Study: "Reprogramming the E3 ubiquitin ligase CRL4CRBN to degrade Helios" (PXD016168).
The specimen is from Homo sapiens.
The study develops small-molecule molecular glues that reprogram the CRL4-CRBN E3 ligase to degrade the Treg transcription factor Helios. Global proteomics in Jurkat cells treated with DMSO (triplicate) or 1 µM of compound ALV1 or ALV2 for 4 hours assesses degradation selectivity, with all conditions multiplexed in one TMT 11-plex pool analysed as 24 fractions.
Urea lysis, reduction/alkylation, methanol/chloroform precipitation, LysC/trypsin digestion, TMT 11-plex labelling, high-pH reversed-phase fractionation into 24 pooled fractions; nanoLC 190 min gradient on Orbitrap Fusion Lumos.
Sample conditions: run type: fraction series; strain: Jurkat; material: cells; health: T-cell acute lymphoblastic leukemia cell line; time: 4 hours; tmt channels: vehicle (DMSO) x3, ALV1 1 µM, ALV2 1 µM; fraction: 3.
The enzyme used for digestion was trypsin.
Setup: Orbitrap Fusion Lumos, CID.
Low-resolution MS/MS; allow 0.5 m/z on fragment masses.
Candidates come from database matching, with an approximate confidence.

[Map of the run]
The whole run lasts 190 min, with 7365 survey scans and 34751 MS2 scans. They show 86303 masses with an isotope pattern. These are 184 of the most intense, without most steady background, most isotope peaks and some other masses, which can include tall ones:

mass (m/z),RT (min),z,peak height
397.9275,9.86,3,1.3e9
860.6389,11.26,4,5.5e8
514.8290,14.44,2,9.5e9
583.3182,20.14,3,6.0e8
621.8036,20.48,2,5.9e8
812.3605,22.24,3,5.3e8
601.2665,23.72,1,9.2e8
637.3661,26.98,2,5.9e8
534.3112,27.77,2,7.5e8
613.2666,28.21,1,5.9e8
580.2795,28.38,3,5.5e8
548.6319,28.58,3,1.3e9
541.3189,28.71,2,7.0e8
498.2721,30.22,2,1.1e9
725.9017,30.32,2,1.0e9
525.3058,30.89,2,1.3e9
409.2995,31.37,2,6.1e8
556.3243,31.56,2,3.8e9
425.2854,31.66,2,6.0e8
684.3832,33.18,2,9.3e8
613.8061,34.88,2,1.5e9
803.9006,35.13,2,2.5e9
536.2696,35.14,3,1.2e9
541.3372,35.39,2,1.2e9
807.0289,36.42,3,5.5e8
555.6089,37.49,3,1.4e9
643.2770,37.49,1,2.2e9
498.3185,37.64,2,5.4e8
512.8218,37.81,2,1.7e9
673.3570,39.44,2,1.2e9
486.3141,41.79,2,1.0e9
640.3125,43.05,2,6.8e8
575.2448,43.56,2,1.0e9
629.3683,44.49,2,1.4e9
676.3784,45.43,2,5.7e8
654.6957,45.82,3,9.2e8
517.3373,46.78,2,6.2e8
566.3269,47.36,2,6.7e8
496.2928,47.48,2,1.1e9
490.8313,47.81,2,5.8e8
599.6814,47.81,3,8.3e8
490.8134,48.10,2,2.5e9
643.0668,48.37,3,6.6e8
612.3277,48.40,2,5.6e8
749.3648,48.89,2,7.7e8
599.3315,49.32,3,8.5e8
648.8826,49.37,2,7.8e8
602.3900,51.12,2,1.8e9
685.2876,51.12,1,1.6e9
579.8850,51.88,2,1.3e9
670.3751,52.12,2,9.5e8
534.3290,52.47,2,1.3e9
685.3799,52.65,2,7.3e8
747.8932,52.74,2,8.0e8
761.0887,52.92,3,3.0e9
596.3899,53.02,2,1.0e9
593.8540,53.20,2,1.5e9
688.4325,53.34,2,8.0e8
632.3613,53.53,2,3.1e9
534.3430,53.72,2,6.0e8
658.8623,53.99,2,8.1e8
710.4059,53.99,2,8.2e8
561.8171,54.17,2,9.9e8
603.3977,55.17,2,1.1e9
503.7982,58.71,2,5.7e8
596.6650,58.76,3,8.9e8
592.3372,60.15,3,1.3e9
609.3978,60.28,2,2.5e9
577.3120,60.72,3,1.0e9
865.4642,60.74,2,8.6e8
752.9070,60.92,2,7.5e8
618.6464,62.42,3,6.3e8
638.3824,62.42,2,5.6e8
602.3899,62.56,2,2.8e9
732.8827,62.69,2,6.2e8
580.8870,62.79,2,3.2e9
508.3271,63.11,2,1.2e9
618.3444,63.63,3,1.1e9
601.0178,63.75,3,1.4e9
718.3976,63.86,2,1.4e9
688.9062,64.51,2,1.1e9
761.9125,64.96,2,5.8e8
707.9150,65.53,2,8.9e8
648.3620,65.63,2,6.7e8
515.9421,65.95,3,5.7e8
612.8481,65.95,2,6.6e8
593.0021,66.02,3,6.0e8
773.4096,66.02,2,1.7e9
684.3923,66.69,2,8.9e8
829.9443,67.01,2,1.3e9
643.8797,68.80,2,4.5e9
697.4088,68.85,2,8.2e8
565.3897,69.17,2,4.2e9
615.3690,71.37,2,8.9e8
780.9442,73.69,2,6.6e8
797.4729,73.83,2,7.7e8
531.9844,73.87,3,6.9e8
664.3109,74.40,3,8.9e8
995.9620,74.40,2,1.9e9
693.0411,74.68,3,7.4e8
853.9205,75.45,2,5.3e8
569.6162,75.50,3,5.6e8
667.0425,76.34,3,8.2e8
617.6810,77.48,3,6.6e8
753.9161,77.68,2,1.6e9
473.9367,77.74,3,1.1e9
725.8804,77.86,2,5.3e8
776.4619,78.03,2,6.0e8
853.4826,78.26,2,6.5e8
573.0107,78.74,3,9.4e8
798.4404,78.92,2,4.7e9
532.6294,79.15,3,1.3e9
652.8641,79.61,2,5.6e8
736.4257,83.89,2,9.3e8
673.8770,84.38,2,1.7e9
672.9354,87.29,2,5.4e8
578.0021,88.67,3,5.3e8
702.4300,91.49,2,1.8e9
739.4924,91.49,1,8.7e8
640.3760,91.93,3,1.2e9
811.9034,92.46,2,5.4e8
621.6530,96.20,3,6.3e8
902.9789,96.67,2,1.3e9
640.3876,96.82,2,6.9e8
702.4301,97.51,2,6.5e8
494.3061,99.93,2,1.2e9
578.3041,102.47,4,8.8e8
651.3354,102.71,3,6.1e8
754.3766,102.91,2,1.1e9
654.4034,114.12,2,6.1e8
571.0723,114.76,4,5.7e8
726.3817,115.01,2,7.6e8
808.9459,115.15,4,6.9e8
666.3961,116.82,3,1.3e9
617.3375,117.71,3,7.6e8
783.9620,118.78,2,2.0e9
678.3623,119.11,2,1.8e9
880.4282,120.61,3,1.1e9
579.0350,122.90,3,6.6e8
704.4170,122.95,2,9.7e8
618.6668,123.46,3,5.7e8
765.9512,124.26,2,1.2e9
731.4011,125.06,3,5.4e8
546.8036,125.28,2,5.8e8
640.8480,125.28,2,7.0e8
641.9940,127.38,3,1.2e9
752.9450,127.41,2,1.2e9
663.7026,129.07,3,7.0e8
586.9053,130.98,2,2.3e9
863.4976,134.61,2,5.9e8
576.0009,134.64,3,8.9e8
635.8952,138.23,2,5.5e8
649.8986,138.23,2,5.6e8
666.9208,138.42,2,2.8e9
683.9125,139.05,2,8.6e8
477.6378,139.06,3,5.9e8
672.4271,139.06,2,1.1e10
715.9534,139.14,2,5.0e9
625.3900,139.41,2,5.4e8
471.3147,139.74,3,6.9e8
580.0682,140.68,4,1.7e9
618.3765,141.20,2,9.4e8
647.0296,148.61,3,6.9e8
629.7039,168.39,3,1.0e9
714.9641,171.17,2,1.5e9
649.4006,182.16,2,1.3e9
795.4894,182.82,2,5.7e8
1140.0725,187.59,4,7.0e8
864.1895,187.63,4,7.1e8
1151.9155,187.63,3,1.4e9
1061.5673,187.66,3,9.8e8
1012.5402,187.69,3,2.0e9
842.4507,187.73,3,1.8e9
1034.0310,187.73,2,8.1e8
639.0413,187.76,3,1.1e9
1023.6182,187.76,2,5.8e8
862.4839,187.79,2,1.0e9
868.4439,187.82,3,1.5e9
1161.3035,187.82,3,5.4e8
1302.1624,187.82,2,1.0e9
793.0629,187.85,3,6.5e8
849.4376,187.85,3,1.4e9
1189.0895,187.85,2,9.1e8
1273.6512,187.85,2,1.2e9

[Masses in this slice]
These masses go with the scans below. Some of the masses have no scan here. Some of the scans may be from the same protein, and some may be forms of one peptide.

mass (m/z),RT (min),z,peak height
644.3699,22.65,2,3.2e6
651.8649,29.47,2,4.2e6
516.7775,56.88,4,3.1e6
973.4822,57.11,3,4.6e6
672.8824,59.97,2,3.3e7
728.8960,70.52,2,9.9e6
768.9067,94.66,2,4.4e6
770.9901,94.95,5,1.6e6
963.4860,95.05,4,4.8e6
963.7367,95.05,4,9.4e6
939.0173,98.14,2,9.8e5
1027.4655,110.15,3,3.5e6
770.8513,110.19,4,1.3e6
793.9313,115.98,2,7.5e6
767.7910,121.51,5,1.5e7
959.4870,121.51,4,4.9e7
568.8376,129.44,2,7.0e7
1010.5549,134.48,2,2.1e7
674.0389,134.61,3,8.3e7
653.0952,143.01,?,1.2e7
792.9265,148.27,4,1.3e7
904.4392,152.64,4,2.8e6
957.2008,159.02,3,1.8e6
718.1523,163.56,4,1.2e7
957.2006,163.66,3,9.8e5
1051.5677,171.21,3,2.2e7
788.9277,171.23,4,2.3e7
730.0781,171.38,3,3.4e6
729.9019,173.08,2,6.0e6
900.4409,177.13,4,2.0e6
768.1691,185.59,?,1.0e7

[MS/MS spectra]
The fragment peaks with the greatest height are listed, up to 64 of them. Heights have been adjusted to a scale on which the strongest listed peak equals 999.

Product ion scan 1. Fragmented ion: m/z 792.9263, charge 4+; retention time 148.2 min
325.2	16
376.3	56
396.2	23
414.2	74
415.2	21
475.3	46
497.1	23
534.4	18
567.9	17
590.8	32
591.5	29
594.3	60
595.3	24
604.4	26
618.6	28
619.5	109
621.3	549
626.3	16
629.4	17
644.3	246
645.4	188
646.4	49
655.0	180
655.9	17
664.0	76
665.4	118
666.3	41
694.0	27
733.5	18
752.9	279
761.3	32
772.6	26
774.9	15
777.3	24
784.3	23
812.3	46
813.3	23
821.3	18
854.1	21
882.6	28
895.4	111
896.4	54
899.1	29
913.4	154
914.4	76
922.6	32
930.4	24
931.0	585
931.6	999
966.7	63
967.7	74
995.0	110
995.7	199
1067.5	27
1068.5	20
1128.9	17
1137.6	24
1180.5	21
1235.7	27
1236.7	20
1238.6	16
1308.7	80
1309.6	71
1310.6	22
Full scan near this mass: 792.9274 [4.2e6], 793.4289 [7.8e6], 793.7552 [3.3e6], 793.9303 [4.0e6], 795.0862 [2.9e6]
Identified fragments: y1+ = 376.3; y2+ = 475.3; b11++ = 590.8; y3+ = 604.4; b12++ = 619.5; y12+++ = 621.3; b5+ = 644.3; b13++ = 655.0; a7+ = 784.3; b7+ = 812.3; b7+ isotope = 813.3; y10++ = 854.1; y11++ = 882.6; b8-H2O+ = 895.4; b8+ = 913.4; b8+ isotope = 914.4; y12++ = 931.0; y13++ = 966.7; b17++ = 967.7; y14++ = 995.0; b10+ = 1067.5; b10+ isotope = 1068.5; b11+ = 1180.5; y8+ = 1235.7; y8+ isotope = 1236.7; b13+ = 1308.7; b13+ isotope = 1309.6
Peptide: (ac)-M(ox)FHGIPATPGIGAPGNK(tmt)PELYEEVK(tmt)
How sure: secure
From: Vacuolar protein sorting-associated protein 28 homolog (VPS28, Q9UK41)

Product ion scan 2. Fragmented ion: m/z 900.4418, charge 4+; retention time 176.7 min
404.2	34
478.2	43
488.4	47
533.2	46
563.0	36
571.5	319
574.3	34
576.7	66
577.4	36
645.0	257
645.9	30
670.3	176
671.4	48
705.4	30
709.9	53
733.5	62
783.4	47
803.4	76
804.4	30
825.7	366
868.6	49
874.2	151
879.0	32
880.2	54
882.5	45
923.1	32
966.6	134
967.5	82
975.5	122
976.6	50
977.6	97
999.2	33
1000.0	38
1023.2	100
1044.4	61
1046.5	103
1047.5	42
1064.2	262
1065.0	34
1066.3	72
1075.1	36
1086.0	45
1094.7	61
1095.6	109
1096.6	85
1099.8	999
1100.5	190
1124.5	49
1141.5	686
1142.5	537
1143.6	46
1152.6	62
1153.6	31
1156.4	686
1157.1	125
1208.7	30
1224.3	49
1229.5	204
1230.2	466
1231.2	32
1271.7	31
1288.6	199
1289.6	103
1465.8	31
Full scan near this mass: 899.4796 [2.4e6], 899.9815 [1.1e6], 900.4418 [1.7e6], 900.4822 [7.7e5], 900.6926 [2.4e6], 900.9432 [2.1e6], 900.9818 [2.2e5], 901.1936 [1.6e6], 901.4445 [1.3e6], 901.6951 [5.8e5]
Identified fragments: y3+ = 404.2; y4+ = 533.2; y9++ = 571.5; b3+ = 574.3; y10++ or y17-H2O+++ = 645.0; y5+ = 670.3; y5+ isotope = 671.4; y6+ = 783.4; b5+ = 803.4; b5+ isotope = 804.4; b11++ = 825.7; b12++ = 874.2; b6+ = 966.6; b6+ isotope = 967.5; y17++ = 975.5; b24+++ = 1023.2; y8+ = 1044.4; b16++ = 1064.2; b17++ = 1099.8; y9+ = 1141.5; y9+ isotope = 1142.5; b7+ = 1152.6; b7+ isotope = 1153.6; b18++ = 1156.4; y21++ = 1224.3; b19++ = 1229.5; y10+ = 1288.6; y10+ isotope = 1289.6
Peptide: (tmt)-NMVTQYWPDREPPPGEAIFPFNIHENDR
How sure: secure
From: Importin-8 (IPO8, O15397)

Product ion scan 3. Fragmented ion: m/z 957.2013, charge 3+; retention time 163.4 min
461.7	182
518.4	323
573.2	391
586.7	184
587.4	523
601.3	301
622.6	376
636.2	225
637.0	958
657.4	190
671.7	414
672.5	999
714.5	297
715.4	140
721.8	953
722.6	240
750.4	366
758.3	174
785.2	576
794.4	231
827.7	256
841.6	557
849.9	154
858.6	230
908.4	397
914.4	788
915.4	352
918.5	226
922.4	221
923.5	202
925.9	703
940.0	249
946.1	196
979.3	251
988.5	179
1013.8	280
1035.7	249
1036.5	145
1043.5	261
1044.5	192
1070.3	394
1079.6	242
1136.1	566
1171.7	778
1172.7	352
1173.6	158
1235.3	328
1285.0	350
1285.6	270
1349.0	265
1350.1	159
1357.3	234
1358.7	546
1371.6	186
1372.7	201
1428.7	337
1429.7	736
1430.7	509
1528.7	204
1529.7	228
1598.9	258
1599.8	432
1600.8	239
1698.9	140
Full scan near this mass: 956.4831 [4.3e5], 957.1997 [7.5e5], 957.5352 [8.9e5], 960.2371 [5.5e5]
Identified fragments: b6++ = 461.7; b7++ = 518.4; b8++ or y10++ = 586.7; y5+ = 601.3; b4+ = 657.4; y6+ = 714.5; y6+ isotope = 715.4; b11++ = 721.8; b12++ = 750.4; b5+ = 794.4; y7+ = 827.7; y16++ or b14++ = 849.9; y8+ = 914.4; y8+ isotope = 915.4; b6+ = 922.4; b7+ = 1035.7; y9+ = 1043.5; y9+ isotope = 1044.5; y10+ = 1171.7; y23++ = 1285.6; y12+ = 1371.6; y12+ isotope = 1372.7; y13+ = 1428.7; y15+ = 1598.9; b14+ = 1698.9
Peptide: (tmt)-AEVQHQLHVAVGSLQESILAQVQR
How sure: secure
From: Enhancer of mRNA-decapping protein 4 (EDC4, Q6P2E9)

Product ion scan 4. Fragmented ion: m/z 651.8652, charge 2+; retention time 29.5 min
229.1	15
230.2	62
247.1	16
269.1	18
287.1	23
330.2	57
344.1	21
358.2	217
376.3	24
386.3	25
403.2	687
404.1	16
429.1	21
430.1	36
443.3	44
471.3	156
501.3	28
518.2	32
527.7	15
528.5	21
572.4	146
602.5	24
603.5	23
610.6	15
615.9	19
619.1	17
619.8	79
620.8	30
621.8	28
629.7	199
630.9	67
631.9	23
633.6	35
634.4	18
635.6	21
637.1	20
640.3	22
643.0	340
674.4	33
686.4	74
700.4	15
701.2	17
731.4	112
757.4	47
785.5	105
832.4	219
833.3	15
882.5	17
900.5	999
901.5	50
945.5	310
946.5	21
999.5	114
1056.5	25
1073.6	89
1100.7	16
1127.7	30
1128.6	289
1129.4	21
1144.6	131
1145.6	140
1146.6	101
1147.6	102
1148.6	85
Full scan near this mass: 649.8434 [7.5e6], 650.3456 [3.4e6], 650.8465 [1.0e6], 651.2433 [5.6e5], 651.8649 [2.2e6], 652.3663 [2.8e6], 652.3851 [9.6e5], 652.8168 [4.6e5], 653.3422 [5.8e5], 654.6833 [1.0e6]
Identified fragments: y2-NH3+ = 287.1; a1+ = 330.2; b1+ = 358.2; y3-NH3+ = 386.3; y3+ = 403.2; y3+ isotope = 404.1; a2+ = 443.3; b2+ = 471.3; y4-NH3+ = 501.3; y4+ = 518.2; b3+ = 572.4; p-H2O++ = 643.0; y6+ = 674.4; b5+ = 686.4; y7+ = 731.4; a6+ = 757.4; b6+ = 785.5; y8+ = 832.4; y8+ isotope = 833.3; b7-H2O+ = 882.5; b7+ = 900.5; b7+ isotope = 901.5; y9+ = 945.5; y9+ isotope = 946.5; b8+ = 999.5; b9+ = 1128.6; b9+ isotope = 1129.4
Peptide: (tmt)-QLTGGVDVER
How sure: secure
From: Eukaryotic translation initiation factor 4 gamma 3 (EIF4G3, O43432)

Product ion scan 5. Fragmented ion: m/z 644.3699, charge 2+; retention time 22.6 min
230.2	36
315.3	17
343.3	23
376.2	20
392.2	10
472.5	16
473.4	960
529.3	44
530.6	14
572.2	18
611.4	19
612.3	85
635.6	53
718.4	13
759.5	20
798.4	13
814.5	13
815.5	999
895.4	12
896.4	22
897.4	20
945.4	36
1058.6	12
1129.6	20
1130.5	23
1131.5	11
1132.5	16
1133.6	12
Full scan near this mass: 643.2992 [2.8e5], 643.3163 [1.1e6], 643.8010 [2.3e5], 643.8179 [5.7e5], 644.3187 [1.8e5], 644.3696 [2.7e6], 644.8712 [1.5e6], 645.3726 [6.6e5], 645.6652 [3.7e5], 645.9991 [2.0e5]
Identified fragments: a1+ = 315.3; b1+ = 343.3; y1+ = 376.2; y2+ = 473.4; b3+ = 529.3; p-H2O++ = 635.6; b6-NH3+ = 798.4; b6+ = 815.5; y7+ = 945.4
Peptide: (tmt)-IGENGDPK(tmt)
How sure: secure
From: RWD domain-containing protein 4 (RWDD4, Q6NW29)

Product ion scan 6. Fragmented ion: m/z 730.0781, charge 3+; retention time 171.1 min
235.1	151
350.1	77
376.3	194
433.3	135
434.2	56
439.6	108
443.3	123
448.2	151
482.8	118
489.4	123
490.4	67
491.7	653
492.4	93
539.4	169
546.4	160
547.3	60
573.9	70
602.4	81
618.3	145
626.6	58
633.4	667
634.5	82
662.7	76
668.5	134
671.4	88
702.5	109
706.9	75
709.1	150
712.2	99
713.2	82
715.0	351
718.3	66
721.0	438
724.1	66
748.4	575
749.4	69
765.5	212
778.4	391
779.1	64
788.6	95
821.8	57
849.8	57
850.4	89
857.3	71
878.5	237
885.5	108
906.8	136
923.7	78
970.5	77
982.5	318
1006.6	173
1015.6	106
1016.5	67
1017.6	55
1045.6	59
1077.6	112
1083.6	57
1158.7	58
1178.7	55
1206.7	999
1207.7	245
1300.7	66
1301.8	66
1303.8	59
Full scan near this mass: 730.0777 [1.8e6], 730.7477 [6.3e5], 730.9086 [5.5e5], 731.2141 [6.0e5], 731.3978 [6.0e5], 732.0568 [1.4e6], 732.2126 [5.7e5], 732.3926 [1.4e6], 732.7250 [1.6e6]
Identified fragments: y1+ = 376.3; y2+ = 433.3; y6++ = 443.3; y7-H2O++ = 482.8; b2+ = 490.4; y7++ = 491.7; b7++ = 539.4; y3+ = 546.4; b3+ = 618.3; y4+ = 633.4; y4+ isotope = 634.5; b10-H2O++ or y11++ = 712.2; b10++ = 721.0; p-H2O+++ = 724.1; y5+ = 748.4; y5+ isotope = 749.4; b4+ = 765.5; b11++ = 778.4; b12++ = 821.8; y13++ = 850.4; b5+ = 878.5; y6+ = 885.5; b14++ = 906.8; y14++ = 923.7; y7+ = 982.5; b6+ = 1006.6; b7+ = 1077.6; b8+ = 1206.7; b8+ isotope = 1207.7; b9+ = 1303.8
Peptide: (tmt)-LFQFLQAEPHN(deam)SLGK(tmt)
How sure: secure
From: Enhancer of mRNA-decapping protein 4 (EDC4, Q6P2E9)

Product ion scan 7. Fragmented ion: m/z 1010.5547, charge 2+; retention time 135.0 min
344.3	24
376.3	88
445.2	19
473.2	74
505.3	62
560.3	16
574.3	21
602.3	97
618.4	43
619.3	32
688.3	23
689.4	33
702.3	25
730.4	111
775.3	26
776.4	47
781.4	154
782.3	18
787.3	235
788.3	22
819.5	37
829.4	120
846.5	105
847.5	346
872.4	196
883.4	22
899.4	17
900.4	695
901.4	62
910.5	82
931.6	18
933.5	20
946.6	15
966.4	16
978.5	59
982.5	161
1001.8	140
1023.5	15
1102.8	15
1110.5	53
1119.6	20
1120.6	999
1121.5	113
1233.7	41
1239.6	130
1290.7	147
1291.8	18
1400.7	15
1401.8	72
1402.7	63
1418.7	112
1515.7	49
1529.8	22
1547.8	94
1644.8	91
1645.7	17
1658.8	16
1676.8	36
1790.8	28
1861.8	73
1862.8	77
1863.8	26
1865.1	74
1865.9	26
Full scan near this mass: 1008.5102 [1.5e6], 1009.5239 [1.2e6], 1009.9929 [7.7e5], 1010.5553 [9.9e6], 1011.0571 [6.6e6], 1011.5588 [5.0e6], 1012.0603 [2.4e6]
Identified fragments: b1+ = 344.3; y1+ = 376.3; a2+ = 445.2; b2+ = 473.2; y2+ = 505.3; a3+ = 574.3; b3+ = 602.3; y3+ = 618.4; a4+ = 702.3; b4+ = 730.4; y4+ = 781.4; y4+ isotope = 782.3; b5+ = 787.3; b5+ isotope = 788.3; a6+ = 872.4; b6-NH3+ = 883.4; b6+ = 900.4; b6+ isotope = 901.4; y5+ = 910.5; p-H2O++ = 1001.8; b8+ = 1110.5; y7+ = 1120.6; y7+ isotope = 1121.5; y8+ = 1233.7; b9+ = 1239.6; y9+ = 1290.7; y9+ isotope = 1291.8; y10-H2O+ = 1400.7; y10-NH3+ = 1401.8; y10+ = 1418.7; b11+ = 1515.7; y11-H2O+ = 1529.8; y11+ = 1547.8; b12+ = 1644.8; b12+ isotope = 1645.7; y12+ = 1676.8
Peptide: (tmt)-NEEQGIPLEYLEK(tmt)
How sure: secure
From: Deoxycytidine kinase (DCK, P27707)

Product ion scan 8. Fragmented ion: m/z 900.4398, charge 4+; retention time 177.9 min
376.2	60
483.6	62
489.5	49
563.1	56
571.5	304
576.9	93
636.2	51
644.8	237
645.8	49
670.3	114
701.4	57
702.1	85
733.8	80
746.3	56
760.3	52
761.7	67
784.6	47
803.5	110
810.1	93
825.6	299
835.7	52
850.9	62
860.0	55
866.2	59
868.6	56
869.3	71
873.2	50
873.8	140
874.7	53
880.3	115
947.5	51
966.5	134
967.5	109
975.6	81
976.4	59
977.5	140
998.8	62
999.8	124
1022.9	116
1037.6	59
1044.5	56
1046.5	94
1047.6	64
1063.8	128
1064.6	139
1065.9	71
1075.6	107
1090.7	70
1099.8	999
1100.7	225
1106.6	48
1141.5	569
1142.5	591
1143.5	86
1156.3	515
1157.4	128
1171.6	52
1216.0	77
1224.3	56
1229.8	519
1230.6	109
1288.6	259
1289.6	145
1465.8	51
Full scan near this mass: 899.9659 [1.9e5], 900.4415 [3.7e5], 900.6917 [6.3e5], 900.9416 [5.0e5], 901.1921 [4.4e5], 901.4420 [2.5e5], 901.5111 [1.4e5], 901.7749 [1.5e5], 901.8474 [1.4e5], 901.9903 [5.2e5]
Same precursor as scan 2. The peaks in common include scan 2's b19++, b24+++, y5+, y8+, y9+, y9++, y10+ and y21++.
Identified fragments: y9++ = 571.5; b7++ = 576.9; y10++ or y17-H2O+++ = 644.8; y5+ = 670.3; y11++ = 701.4; b5+ = 803.5; b11++ = 825.6; b12++ = 873.8; y7-NH3+ = 880.3; b6+ = 966.5; y17++ or y24+++ = 975.6; b15++ = 999.8; b24+++ = 1022.9; y8+ = 1044.5; b16++ = 1063.8; b17-H2O++ = 1090.7; b17++ = 1099.8; y9+ = 1141.5; b27+++ = 1142.5; b18++ = 1156.3; y21++ = 1224.3; b19++ = 1229.8; y10+ = 1288.6; y10+ isotope = 1289.6
Peptide: (tmt)-NMVTQYWPDREPPPGEAIFPFNIHENDR
How sure: secure
From: Importin-8 (IPO8, O15397)

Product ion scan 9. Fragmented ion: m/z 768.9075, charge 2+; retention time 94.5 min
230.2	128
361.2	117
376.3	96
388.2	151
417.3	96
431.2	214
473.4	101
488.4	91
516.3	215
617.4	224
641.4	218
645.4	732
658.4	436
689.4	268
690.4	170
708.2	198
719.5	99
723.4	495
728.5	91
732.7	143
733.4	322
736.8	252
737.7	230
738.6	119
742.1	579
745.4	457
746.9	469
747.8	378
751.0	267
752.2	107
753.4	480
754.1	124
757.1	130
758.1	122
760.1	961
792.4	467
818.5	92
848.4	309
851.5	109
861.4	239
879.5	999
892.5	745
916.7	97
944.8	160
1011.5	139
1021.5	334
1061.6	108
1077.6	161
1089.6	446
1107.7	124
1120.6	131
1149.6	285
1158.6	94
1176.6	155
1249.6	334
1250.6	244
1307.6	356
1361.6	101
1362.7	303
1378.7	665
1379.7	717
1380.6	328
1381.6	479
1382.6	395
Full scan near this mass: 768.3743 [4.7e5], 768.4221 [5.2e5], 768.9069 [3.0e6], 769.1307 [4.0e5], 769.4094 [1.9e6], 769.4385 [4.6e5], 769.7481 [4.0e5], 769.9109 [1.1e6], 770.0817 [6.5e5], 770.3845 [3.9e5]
Identified fragments: b2+ = 388.2; y3-NH3+ = 431.2; a3+ = 488.4; b3+ = 516.3; a4+ = 617.4; y5-NH3+ = 641.4; b4+ = 645.4; y5+ = 658.4; y6+ = 745.4; p-H2O++ = 760.1; b5+ = 792.4; a6+ = 851.5; b6-H2O+ = 861.4; b6+ = 879.5; y7+ = 892.5; y8+ = 1021.5; a8+ = 1061.6; b8+ = 1089.6; y9+ = 1149.6; b9+ = 1249.6; b10+ = 1362.7
Peptide: (tmt)-GTQEFSPLC(cam)LR
How sure: secure
From: Elongin BC and Polycomb repressive complex 2-associated protein (EPOP, A6NHQ4)

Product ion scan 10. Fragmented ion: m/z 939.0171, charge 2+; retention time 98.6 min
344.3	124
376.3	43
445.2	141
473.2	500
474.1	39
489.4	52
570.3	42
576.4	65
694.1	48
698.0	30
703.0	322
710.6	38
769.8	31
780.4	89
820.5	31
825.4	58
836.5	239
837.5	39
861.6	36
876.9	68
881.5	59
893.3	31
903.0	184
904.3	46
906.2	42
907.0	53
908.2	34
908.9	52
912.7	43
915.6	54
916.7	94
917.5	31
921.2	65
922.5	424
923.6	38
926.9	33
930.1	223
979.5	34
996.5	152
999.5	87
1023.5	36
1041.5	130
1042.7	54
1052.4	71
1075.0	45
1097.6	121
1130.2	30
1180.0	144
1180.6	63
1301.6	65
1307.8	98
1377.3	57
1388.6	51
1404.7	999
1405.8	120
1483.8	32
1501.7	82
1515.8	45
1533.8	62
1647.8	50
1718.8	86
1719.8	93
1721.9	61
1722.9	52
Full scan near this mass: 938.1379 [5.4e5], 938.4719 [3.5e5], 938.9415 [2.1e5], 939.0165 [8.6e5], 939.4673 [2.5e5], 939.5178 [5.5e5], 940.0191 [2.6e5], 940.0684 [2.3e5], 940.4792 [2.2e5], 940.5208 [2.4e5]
Identified fragments: b1+ = 344.3; y1+ = 376.3; a2+ = 445.2; b2+ = 473.2; b2+ isotope = 474.1; y2+ = 489.4; b3+ = 570.3; y3+ = 576.4; y10++ = 703.0; b5+ = 780.4; y5+ = 836.5; y5+ isotope = 837.5; b6+ = 881.5; p-H2O++ = 930.1; y6-NH3+ = 979.5; y6+ = 996.5; b7-H2O+ = 1023.5; b7+ = 1041.5; y7+ = 1097.6; b9+ = 1301.6; y9+ = 1307.8; b10+ = 1388.6; y10+ = 1404.7; y10+ isotope = 1405.8; b11-H2O+ = 1483.8; b11+ = 1501.7; y11-H2O+ = 1515.8; y11+ = 1533.8
Peptide: (tmt)-NEPPLTC(cam)PYSLK(tmt)
How sure: secure
From: Translocation protein SEC63 homolog (SEC63, Q9UGP8)

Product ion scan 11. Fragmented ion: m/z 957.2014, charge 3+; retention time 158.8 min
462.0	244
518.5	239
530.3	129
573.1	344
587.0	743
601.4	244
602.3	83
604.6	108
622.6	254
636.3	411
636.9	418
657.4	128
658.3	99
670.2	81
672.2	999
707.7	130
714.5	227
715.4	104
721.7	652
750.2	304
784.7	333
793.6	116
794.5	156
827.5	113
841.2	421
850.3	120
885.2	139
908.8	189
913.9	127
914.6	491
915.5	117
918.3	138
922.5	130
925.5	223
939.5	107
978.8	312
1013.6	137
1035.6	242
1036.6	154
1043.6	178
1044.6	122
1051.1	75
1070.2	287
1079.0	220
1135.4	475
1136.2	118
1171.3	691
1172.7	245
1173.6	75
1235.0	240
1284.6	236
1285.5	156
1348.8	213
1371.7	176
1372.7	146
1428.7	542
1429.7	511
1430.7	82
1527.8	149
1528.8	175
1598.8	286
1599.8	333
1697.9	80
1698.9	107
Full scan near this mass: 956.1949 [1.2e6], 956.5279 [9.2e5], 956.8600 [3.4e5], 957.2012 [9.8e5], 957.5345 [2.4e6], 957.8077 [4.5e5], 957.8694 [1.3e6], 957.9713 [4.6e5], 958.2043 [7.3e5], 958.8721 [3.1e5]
The same precursor as scan 3, but 5 min earlier. Recurring here: that scan's y5+, y6+, y7+, y8+, y9+, y12+, y13+ and y15+.
Identified fragments: b6++ = 462.0; b7++ = 518.5; y4+ = 530.3; b8++ = 587.0; y5+ = 601.4; y5+ isotope = 602.3; b9++ = 636.3; b4+ = 657.4; b10++ = 672.2; y6+ = 714.5; y6+ isotope = 715.4; b11++ = 721.7; b12++ = 750.2; b13-H2O++ = 784.7; b13++ = 793.6; b5+ = 794.5; y7+ = 827.5; b14++ = 850.3; b15++ = 913.9; y8+ = 914.6; y8+ isotope = 915.5; y17++ = 918.3; b6+ = 922.5; b16++ = 978.8; b7+ = 1035.6; b7+ isotope = 1036.6; y9+ = 1043.6; y9+ isotope = 1044.6; b18++ = 1079.0; b19++ = 1135.4; y21++ = 1171.3; b8+ = 1172.7; b8+ isotope = 1173.6; b21++ = 1235.0; y11+ = 1284.6; y12+ = 1371.7; y12+ isotope = 1372.7; y13+ = 1428.7; y13+ isotope = 1429.7; y14+ = 1527.8; y14+ isotope = 1528.8; y15+ = 1598.8; y15+ isotope = 1599.8; y16+ = 1697.9; b14+ = 1698.9
Peptide: (tmt)-AEVQHQLHVAVGSLQESILAQVQR
How sure: secure
From: Enhancer of mRNA-decapping protein 4 (EDC4, Q6P2E9)

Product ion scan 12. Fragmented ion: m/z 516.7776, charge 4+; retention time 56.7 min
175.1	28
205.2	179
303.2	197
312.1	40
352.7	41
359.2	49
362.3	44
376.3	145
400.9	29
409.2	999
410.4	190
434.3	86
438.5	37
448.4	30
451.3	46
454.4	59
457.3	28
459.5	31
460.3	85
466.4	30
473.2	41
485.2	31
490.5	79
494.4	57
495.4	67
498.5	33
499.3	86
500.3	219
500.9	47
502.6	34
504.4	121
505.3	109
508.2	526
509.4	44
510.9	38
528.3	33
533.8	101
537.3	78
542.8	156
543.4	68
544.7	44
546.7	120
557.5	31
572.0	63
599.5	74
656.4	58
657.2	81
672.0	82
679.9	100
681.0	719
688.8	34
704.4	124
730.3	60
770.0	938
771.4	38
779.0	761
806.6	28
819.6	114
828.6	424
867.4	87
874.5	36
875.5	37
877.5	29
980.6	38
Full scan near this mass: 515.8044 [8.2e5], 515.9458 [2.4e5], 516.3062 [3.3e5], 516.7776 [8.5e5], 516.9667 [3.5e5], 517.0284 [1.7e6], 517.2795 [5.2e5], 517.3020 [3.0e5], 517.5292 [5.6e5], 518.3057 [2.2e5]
Identified fragments: y1+ = 175.1; y3++ = 205.2; b3++ = 303.2; y2+ = 312.1; y3+ = 409.2; y3+ isotope = 410.4; b5++ = 434.3; y9++ = 494.4; b2+ or y4+ = 508.2; y10-H2O++ = 533.8; y10++ = 542.8; y12-H2O++ = 672.0; b10++ = 679.9; y12++ = 681.0; b4+ = 704.4; y13++ = 730.3; b12-H2O++ or y14-H2O++ = 770.0; b12++ or y14++ = 779.0; b13-H2O++ = 819.6; b13++ = 828.6; b5+ = 867.4; b6+ = 980.6
Peptide: (tmt)-DYPVYLPHGSPTVPHR
How sure: secure
From: Protein fuzzy homolog (FUZ, Q9BT04)

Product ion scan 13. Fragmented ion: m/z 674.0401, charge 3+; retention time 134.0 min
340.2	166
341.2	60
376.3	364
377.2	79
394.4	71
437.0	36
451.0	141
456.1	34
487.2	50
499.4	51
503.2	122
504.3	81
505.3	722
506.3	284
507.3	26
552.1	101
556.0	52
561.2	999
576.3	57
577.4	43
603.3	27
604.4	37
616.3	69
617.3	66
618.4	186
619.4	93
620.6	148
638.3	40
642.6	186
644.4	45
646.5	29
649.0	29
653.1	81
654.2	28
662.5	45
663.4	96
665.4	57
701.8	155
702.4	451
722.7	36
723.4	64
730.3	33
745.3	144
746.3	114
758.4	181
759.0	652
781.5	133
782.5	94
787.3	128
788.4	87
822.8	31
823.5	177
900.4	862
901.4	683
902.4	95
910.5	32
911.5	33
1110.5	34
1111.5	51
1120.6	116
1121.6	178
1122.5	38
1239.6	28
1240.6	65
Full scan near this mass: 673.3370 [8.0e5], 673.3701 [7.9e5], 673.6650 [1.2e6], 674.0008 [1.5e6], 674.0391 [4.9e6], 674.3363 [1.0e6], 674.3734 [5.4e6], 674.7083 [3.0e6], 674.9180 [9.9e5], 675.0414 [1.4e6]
The same neutral mass as scan 7, at another charge. The peaks in common include that scan's b8+, b9+, y1+, y2+, y3+, y4+, y5+ and y7+.
Identified fragments: y1+ = 376.3; y1+ isotope = 377.2; b6++ = 451.0; y2-H2O+ = 487.2; b7++ = 499.4; y2+ = 505.3; y2+ isotope = 506.3; b8++ = 556.0; y7++ = 561.2; y3+ = 618.4; y3+ isotope = 619.4; b9++ = 620.6; b10++ = 701.8; b4+ = 730.3; b11++ = 758.4; y4+ = 781.5; b5+ = 787.3; b6+ = 900.4; y5+ = 910.5; b8+ = 1110.5; y7+ = 1120.6; b9+ = 1239.6
Peptide: (tmt)-NEEQGIPLEYLEK(tmt)
How sure: secure
From: Deoxycytidine kinase (DCK, P27707)

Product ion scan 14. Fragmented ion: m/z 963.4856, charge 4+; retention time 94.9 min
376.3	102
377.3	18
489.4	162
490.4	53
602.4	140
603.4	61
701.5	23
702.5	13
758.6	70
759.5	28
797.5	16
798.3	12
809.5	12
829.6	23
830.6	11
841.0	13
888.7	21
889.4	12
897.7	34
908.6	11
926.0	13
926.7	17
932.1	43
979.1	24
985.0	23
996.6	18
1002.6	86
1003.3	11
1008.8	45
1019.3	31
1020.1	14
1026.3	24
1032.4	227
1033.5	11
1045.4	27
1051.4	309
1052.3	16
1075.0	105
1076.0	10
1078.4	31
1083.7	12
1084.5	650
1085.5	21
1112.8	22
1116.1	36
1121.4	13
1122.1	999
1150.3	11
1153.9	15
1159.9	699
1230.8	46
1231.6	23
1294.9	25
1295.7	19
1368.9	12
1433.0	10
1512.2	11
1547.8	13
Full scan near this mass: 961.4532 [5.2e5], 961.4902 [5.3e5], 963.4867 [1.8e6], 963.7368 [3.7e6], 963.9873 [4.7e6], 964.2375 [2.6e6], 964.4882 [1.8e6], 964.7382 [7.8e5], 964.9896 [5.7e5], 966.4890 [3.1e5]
Identified fragments: y1+ = 376.3; y1+ isotope = 377.3; y2+ = 489.4; y2+ isotope = 490.4; y3+ = 602.4; y3+ isotope = 603.4; y4+ = 701.5; y4+ isotope = 702.5; y5+ = 758.6; y5+ isotope = 759.5; y6+ = 829.6; y6+ isotope = 830.6; b14++ = 897.7; b28-NH3+++ or b28-H2O+++ = 1002.6; b17++ = 1019.3; b22++ = 1230.8; b24++ = 1294.9
Peptide: (tmt)-HTEVLPAEEENDSLGADGTHGAGAM(ox)ESAAGVLIK(tmt)
How sure: probable
From: Enhancer of mRNA-decapping protein 4 (EDC4, Q6P2E9)

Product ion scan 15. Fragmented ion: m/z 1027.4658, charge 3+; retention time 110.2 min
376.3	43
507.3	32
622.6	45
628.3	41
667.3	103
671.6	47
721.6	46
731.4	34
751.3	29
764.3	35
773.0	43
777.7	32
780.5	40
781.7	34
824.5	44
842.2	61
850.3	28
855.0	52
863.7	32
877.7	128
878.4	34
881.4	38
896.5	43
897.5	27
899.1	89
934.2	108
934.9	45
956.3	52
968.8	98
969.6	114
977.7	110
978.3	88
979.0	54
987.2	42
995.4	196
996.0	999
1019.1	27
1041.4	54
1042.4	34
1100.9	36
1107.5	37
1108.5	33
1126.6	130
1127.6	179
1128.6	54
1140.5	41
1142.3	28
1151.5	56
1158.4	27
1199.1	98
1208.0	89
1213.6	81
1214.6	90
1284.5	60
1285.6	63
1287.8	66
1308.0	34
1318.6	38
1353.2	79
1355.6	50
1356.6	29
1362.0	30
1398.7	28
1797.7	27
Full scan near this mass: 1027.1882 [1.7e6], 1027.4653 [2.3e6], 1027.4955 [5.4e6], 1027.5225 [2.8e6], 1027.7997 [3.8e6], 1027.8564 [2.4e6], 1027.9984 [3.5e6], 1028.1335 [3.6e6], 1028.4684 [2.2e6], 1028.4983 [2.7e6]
Identified fragments: y1+ = 376.3; y2+ = 507.3; b3+ = 628.3; y3+ = 667.3; b11++ = 731.4; y4+ = 780.5; b5+ = 824.5; y5+ = 881.4; b14++ = 899.1; b19++ = 1208.0; y8+ = 1284.5; b21++ = 1353.2; y9+ = 1355.6
Peptide: (tmt)-HFNPVC(cam)GSDMSTYANEC(cam)TLC(cam)MK(tmt)
How sure: secure
From: Serine protease inhibitor Kazal-type 2 (SPINK2, P20155)

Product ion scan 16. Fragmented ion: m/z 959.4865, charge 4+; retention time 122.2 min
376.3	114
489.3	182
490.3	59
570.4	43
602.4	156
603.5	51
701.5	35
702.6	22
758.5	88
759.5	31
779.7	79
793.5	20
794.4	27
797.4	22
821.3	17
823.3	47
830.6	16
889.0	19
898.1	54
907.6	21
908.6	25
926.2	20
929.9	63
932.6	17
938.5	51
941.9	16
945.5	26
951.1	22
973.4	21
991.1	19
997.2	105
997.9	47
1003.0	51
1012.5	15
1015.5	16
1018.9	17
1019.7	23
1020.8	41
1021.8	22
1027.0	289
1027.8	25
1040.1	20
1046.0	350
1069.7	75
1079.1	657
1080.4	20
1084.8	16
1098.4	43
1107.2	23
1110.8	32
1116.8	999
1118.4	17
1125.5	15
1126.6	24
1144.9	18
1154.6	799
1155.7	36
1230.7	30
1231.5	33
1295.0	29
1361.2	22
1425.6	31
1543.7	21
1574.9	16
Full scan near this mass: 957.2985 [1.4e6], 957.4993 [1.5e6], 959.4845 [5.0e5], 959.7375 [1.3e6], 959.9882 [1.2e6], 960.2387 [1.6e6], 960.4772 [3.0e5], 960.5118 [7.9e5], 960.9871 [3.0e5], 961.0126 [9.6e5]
Relative to scan 14, the neutral mass is about 16.00 Da lighter. Shared peaks include that scan's y1+, y2+, y3+, y4+ and y5+.
Identified fragments: y1+ = 376.3; y2+ = 489.3; y2+ isotope = 490.3; y3+ = 602.4; y3+ isotope = 603.5; y4+ = 701.5; y5+ = 758.5; y5+ isotope = 759.5; b15++ = 926.2; b28-NH3+++ or b28-H2O+++ = 997.2; y9+ = 1116.8
Peptide: (tmt)-HTEVLPAEEENDSLGADGTHGAGAMESAAGVLIK(tmt)
How sure: probable
From: Enhancer of mRNA-decapping protein 4 (EDC4, Q6P2E9)

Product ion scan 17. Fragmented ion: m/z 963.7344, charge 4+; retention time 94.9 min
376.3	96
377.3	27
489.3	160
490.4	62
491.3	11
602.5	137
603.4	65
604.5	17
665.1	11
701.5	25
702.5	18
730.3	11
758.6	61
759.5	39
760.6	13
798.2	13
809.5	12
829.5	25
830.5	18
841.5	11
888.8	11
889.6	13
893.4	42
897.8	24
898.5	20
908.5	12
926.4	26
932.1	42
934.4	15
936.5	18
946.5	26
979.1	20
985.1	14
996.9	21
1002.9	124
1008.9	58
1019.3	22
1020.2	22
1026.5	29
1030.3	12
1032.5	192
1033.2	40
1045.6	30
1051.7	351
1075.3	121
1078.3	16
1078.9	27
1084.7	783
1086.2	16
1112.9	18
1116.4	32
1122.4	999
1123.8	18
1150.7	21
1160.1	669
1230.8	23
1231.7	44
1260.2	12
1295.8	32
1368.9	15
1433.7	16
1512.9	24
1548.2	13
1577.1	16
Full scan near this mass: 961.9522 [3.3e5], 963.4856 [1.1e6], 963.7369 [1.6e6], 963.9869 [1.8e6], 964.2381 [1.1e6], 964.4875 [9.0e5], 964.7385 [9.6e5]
Relative to scan 14, the neutral mass is about 1.00 Da heavier. Shared peaks include scan 14's y1+, y2+, y3+, y4+, y5+ and y6+.
Identified fragments: y1+ = 376.3; y1+ isotope = 377.3; y2+ = 489.3; y2+ isotope = 490.4; y3+ = 602.5; y3+ isotope = 603.4; y4+ = 701.5; y5+ = 758.6; y5+ isotope = 759.5; b5+ = 809.5; y6+ = 829.5; b15++ = 926.4; b28-NH3+++ or b28-H2O+++ = 1002.9; b29+++ = 1032.5
Peptide: (tmt)-HTEVLPAEEEN(deam)DSLGADGTHGAGAM(ox)ESAAGVLIK(tmt)
How sure: favoured
Also possible: (tmt)-HTEVLPAEEENDSLGADGTHGAGAM(ox)ESAAGVLIK(tmt) at M+1 (outside chance)
From: Enhancer of mRNA-decapping protein 4 (EDC4, Q6P2E9)

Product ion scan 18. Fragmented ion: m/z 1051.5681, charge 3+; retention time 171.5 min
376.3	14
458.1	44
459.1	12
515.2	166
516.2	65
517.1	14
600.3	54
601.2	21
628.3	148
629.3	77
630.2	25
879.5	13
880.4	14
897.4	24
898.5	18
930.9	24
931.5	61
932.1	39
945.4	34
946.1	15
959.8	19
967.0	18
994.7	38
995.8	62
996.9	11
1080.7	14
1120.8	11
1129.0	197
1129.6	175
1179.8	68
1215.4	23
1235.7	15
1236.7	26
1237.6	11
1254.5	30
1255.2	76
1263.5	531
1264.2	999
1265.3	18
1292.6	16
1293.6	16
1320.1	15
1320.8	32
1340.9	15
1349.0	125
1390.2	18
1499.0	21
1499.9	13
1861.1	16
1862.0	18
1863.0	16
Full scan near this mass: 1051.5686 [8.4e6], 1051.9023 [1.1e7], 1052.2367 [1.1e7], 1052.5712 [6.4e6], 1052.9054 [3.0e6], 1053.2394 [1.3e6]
Against scan 1, the neutral mass is about 15.99 Da lighter. The peaks in common include scan 1's y1+, y8+ and y12++. Moved by the same mass: scan 1's b5+ to 628.3, b8+ to 897.4, b13+ to 1292.6.
Identified fragments: y1+ = 376.3; b3+ = 458.1; b3+ isotope = 459.1; b4+ = 515.2; b4+ isotope = 516.2; a5+ = 600.3; b5+ = 628.3; b5+ isotope = 629.3; b8+ = 897.4; y12++ = 931.5; b9+ = 994.7; b20++ or y17++ = 1129.0; y8+ = 1235.7; y20++ = 1263.5; b13+ = 1292.6; b13+ isotope = 1293.6; y12+ = 1861.1; y12+ isotope = 1862.0
Peptide: (ac)-MFHGIPATPGIGAPGNK(tmt)PELYEEVK(tmt)
How sure: probable
From: Vacuolar protein sorting-associated protein 28 homolog (VPS28, Q9UK41)

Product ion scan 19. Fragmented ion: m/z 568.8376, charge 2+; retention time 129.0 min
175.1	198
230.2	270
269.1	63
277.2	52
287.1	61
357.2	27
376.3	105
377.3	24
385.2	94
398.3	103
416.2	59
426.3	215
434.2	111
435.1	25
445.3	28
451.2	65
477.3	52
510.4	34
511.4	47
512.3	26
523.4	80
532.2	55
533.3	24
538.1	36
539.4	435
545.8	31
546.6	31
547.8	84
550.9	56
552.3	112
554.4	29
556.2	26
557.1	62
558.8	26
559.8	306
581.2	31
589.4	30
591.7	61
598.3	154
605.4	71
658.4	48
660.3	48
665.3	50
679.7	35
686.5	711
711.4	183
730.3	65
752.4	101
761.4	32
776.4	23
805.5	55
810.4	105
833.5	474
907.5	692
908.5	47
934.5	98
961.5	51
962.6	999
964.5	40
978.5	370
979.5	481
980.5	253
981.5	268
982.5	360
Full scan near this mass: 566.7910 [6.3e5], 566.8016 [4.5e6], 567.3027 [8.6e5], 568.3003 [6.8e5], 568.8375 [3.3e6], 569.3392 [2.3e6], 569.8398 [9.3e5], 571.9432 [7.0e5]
Identified fragments: y1+ = 175.1; y2-NH3+ = 287.1; a2+ = 398.3; b2+ = 426.3; y3-NH3+ = 434.2; y3-NH3+ isotope = 435.1; y3+ = 451.2; a3+ = 511.4; b3+ = 539.4; p-H2O++ = 559.8; y4-NH3+ = 581.2; y4+ = 598.3; b4+ = 686.5; y5+ = 711.4; a5+ = 805.5; y6+ = 810.4; b5+ = 833.5; b6+ = 962.6
Peptide: (tmt)-PVLFFER
How sure: secure
From: Deoxycytidine kinase (DCK, P27707)

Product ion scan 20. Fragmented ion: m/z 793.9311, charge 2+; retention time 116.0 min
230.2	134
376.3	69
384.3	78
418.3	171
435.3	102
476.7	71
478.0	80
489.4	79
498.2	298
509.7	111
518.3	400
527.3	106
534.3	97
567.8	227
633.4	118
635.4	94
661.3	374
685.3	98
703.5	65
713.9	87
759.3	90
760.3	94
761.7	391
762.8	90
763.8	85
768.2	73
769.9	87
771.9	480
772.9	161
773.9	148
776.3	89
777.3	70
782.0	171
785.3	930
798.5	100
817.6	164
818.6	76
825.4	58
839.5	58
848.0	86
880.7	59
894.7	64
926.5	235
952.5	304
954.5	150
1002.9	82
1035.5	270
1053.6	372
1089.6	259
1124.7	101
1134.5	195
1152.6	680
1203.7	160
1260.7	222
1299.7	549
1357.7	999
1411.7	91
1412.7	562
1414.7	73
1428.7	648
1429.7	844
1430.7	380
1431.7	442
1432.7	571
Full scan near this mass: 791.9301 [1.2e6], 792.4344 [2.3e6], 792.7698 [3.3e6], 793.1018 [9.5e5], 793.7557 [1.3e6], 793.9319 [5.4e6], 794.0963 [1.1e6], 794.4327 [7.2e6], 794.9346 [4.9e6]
Identified fragments: b2+ = 384.3; y3-NH3+ = 418.3; y3+ = 435.3; b3+ = 498.2; y4+ = 534.3; a4+ = 633.4; y5+ = 635.4; b4+ = 661.3; p-H2O++ = 785.3; y6+ = 798.5; y7+ = 926.5; b6+ = 952.5; b7-H2O+ = 1035.5; b7+ = 1053.6; y8+ = 1089.6; a8+ = 1124.7; b8-H2O+ = 1134.5; b8+ = 1152.6; y9+ = 1203.7; y10+ = 1260.7; b9+ = 1299.7; b10+ = 1412.7
Peptide: (tmt)-PGNYQYTVFLR
How sure: secure
From: Translocation protein SEC63 homolog (SEC63, Q9UGP8)

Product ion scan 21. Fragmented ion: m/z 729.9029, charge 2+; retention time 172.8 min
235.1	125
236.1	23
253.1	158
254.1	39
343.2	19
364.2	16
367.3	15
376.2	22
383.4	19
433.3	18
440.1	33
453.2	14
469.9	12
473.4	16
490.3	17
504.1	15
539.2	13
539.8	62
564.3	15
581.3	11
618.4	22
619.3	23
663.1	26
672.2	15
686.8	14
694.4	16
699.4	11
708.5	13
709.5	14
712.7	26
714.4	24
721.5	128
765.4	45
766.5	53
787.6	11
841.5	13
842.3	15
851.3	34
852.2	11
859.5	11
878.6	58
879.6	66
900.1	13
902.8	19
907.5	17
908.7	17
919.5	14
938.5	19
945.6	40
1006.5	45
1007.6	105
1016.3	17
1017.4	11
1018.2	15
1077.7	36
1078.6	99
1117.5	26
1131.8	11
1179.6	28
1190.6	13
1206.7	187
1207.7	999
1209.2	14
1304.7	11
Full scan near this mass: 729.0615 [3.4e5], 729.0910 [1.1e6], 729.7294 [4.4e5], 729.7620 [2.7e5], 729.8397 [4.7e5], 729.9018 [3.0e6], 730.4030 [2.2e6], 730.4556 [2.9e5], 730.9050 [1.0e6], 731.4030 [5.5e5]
Against scan 6, this peptide measures about 729.42 Da lighter. The peaks in common include scan 6's b3+, b4+, b5+, b6+, b7+ and b8+. Shifted by that mass: scan 6's y7+ to 253.1 (y2+ here).
Identified fragments: y2-H2O+ = 235.1; y2+ = 253.1; b3+ = 618.4; b4+ = 765.4; b5+ = 878.6; b6+ = 1006.5; b7+ = 1077.7; b8+ = 1206.7
Peptide: (tmt)-LFQFLQAEPH
How sure: secure
From: Enhancer of mRNA-decapping protein 4 (EDC4, Q6P2E9)

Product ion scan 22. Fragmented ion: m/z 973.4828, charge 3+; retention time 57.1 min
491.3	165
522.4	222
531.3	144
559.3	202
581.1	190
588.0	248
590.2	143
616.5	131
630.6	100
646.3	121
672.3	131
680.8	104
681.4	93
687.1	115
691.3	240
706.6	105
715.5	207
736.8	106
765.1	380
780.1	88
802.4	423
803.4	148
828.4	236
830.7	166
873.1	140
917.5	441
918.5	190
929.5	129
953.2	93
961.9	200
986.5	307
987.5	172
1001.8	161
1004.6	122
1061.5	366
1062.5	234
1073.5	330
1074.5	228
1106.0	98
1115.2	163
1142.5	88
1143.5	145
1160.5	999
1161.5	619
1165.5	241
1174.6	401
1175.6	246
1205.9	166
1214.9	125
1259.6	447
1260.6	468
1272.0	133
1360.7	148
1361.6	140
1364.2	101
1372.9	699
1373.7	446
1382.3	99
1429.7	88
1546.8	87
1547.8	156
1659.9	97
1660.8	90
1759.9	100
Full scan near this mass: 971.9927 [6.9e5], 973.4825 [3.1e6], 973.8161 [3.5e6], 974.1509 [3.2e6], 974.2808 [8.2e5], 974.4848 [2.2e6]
Identified fragments: y4+ = 491.3; a3+ = 531.3; b3+ = 559.3; y5+ = 590.2; y12++ = 630.6; b4+ = 646.3; y13++ = 687.1; y6+ = 691.3; y21+++ = 706.6; b13-H2O++ = 715.5; y14++ = 736.8; b14-H2O++ = 765.1; y15++ = 780.1; b6+ = 802.4; b6+ isotope = 803.4; y7+ = 828.4; b15++ = 830.7; y17++ = 873.1; b7+ = 917.5; b7+ isotope = 918.5; y8+ or y18++ = 929.5; y9+ = 986.5; y20++ = 1001.8; b8+ = 1004.6; b9+ = 1061.5; b9+ isotope = 1062.5; y10+ = 1073.5; y10+ isotope = 1074.5; y11-H2O+ = 1142.5; y11-NH3+ = 1143.5; y11+ = 1160.5; y11+ isotope = 1161.5; b22++ = 1165.5; b10+ = 1174.6; b10+ isotope = 1175.6; b23++ = 1214.9; y12+ = 1259.6; b24++ = 1272.0; b12+ = 1360.7; b12+ isotope = 1361.6; b26++ = 1372.9; b13-H2O+ = 1429.7; b14+ = 1546.8; b15+ = 1659.9; b15+ isotope = 1660.8
Peptide: (tmt)-NSQSGVDSGIGESVLVSSGTHTVNSDR
How sure: secure
From: STE20-related kinase adapter protein beta (STRADB, Q9C0K7)

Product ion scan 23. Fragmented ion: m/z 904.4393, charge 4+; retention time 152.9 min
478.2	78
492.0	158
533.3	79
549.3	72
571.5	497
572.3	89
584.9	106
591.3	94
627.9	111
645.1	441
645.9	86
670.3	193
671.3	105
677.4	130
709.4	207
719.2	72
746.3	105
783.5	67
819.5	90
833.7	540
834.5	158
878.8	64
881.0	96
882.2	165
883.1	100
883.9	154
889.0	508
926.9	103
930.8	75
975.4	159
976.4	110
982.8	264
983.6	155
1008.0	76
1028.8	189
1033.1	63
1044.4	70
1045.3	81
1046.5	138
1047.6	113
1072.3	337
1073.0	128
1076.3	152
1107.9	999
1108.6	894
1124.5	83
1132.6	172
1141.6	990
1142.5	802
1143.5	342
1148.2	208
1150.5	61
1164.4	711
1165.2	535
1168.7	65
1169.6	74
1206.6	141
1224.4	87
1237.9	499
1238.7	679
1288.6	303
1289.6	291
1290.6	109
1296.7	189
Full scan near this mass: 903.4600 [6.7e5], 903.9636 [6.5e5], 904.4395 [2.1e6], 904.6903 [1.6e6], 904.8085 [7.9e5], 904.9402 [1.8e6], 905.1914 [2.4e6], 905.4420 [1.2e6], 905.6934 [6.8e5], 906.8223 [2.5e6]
Relative to scan 2, the neutral mass is about 15.99 Da heavier. Shared peaks include scan 2's y5+, y6+, y8+, y9+, y9++, y10+, y17++ and y21++. Shifted by that mass, divided by the ion's charge: scan 2's b5+ to 819.5, b7+ to 1168.7, b11++ to 833.7, b12++ to 882.2, b16++ to 1072.3.
Identified fragments: y4+ = 533.3; y9++ = 571.5; y10++ = 645.1; y5+ = 670.3; y5+ isotope = 671.3; y6+ = 783.5; b5+ = 819.5; b11++ = 833.7; b12++ = 882.2; y16++ = 926.9; b13++ = 930.8; y17++ = 975.4; b15++ = 1008.0; y8+ = 1044.4; b16++ = 1072.3; b17++ = 1107.9; y9-NH3+ = 1124.5; y9+ = 1141.6; y9+ isotope = 1142.5; b7-H2O+ = 1150.5; b18++ = 1164.4; b7+ = 1168.7; y21++ = 1224.4; b19++ = 1237.9; y10+ = 1288.6; y10+ isotope = 1289.6
Peptide: (tmt)-NM(ox)VTQYWPDREPPPGEAIFPFNIHENDR
How sure: secure
From: Importin-8 (IPO8, O15397)

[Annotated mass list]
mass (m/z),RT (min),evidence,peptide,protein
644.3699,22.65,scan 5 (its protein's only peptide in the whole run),(tmt)-IGENGDPK(tmt),RWDD4 (rests on one peptide)
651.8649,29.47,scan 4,(tmt)-QLTGGVDVER,EIF4G3
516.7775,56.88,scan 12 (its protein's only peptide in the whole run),(tmt)-DYPVYLPHGSPTVPHR,FUZ (rests on one peptide)
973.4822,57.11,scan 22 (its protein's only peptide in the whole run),(tmt)-NSQSGVDSGIGESVLVSSGTHTVNSDR,STRADB (rests on one peptide)
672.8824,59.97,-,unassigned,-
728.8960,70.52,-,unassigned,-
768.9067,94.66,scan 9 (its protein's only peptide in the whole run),(tmt)-GTQEFSPLC(cam)LR,EPOP (rests on one peptide)
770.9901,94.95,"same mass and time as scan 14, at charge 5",(tmt)-HTEVLPAEEENDSLGADGTHGAGAM(ox)ESAAGVLIK(tmt),EDC4
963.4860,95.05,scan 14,(tmt)-HTEVLPAEEENDSLGADGTHGAGAM(ox)ESAAGVLIK(tmt),EDC4
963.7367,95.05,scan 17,(tmt)-HTEVLPAEEEN(deam)DSLGADGTHGAGAM(ox)ESAAGVLIK(tmt) (uncertain),EDC4
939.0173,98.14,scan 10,(tmt)-NEPPLTC(cam)PYSLK(tmt),SEC63
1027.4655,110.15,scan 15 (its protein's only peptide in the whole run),(tmt)-HFNPVC(cam)GSDMSTYANEC(cam)TLC(cam)MK(tmt),SPINK2 (rests on one peptide)
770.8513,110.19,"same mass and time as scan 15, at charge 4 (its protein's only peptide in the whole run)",(tmt)-HFNPVC(cam)GSDMSTYANEC(cam)TLC(cam)MK(tmt),SPINK2 (rests on one peptide)
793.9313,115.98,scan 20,(tmt)-PGNYQYTVFLR,SEC63
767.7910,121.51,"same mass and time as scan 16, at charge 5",(tmt)-HTEVLPAEEENDSLGADGTHGAGAMESAAGVLIK(tmt),EDC4
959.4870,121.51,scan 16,(tmt)-HTEVLPAEEENDSLGADGTHGAGAMESAAGVLIK(tmt),EDC4
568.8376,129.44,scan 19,(tmt)-PVLFFER,DCK
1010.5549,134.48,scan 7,(tmt)-NEEQGIPLEYLEK(tmt),DCK
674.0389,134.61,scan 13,(tmt)-NEEQGIPLEYLEK(tmt),DCK
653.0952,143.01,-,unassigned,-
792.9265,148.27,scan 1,(ac)-M(ox)FHGIPATPGIGAPGNK(tmt)PELYEEVK(tmt),VPS28
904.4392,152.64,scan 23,(tmt)-NM(ox)VTQYWPDREPPPGEAIFPFNIHENDR,IPO8
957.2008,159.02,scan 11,(tmt)-AEVQHQLHVAVGSLQESILAQVQR,EDC4
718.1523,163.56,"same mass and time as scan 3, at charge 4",(tmt)-AEVQHQLHVAVGSLQESILAQVQR,EDC4
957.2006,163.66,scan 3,(tmt)-AEVQHQLHVAVGSLQESILAQVQR,EDC4
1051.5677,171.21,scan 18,(ac)-MFHGIPATPGIGAPGNK(tmt)PELYEEVK(tmt),VPS28
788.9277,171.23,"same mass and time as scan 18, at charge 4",(ac)-MFHGIPATPGIGAPGNK(tmt)PELYEEVK(tmt),VPS28
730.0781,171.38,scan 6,(tmt)-LFQFLQAEPHN(deam)SLGK(tmt),EDC4
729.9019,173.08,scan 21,(tmt)-LFQFLQAEPH,EDC4
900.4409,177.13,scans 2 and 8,(tmt)-NMVTQYWPDREPPPGEAIFPFNIHENDR,IPO8
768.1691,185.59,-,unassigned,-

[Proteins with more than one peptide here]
- Scans 3, 6, 11, 14, 16, 17 and 21: 4 peptides of Enhancer of mRNA-decapping protein 4 (EDC4, Q6P2E9). These scans cover residues 474-507, 1198-1221 and 1369-1383 of its 1401 residues.
- Scans 7, 13 and 19: 2 peptides of Deoxycytidine kinase (DCK, P27707). These scans cover residues 122-128 and 195-207 of its 260 residues.
- Scans 10 and 20: 2 peptides of Translocation protein SEC63 homolog (SEC63, Q9UGP8). These scans cover residues 289-300 and 689-699 of its 760 residues.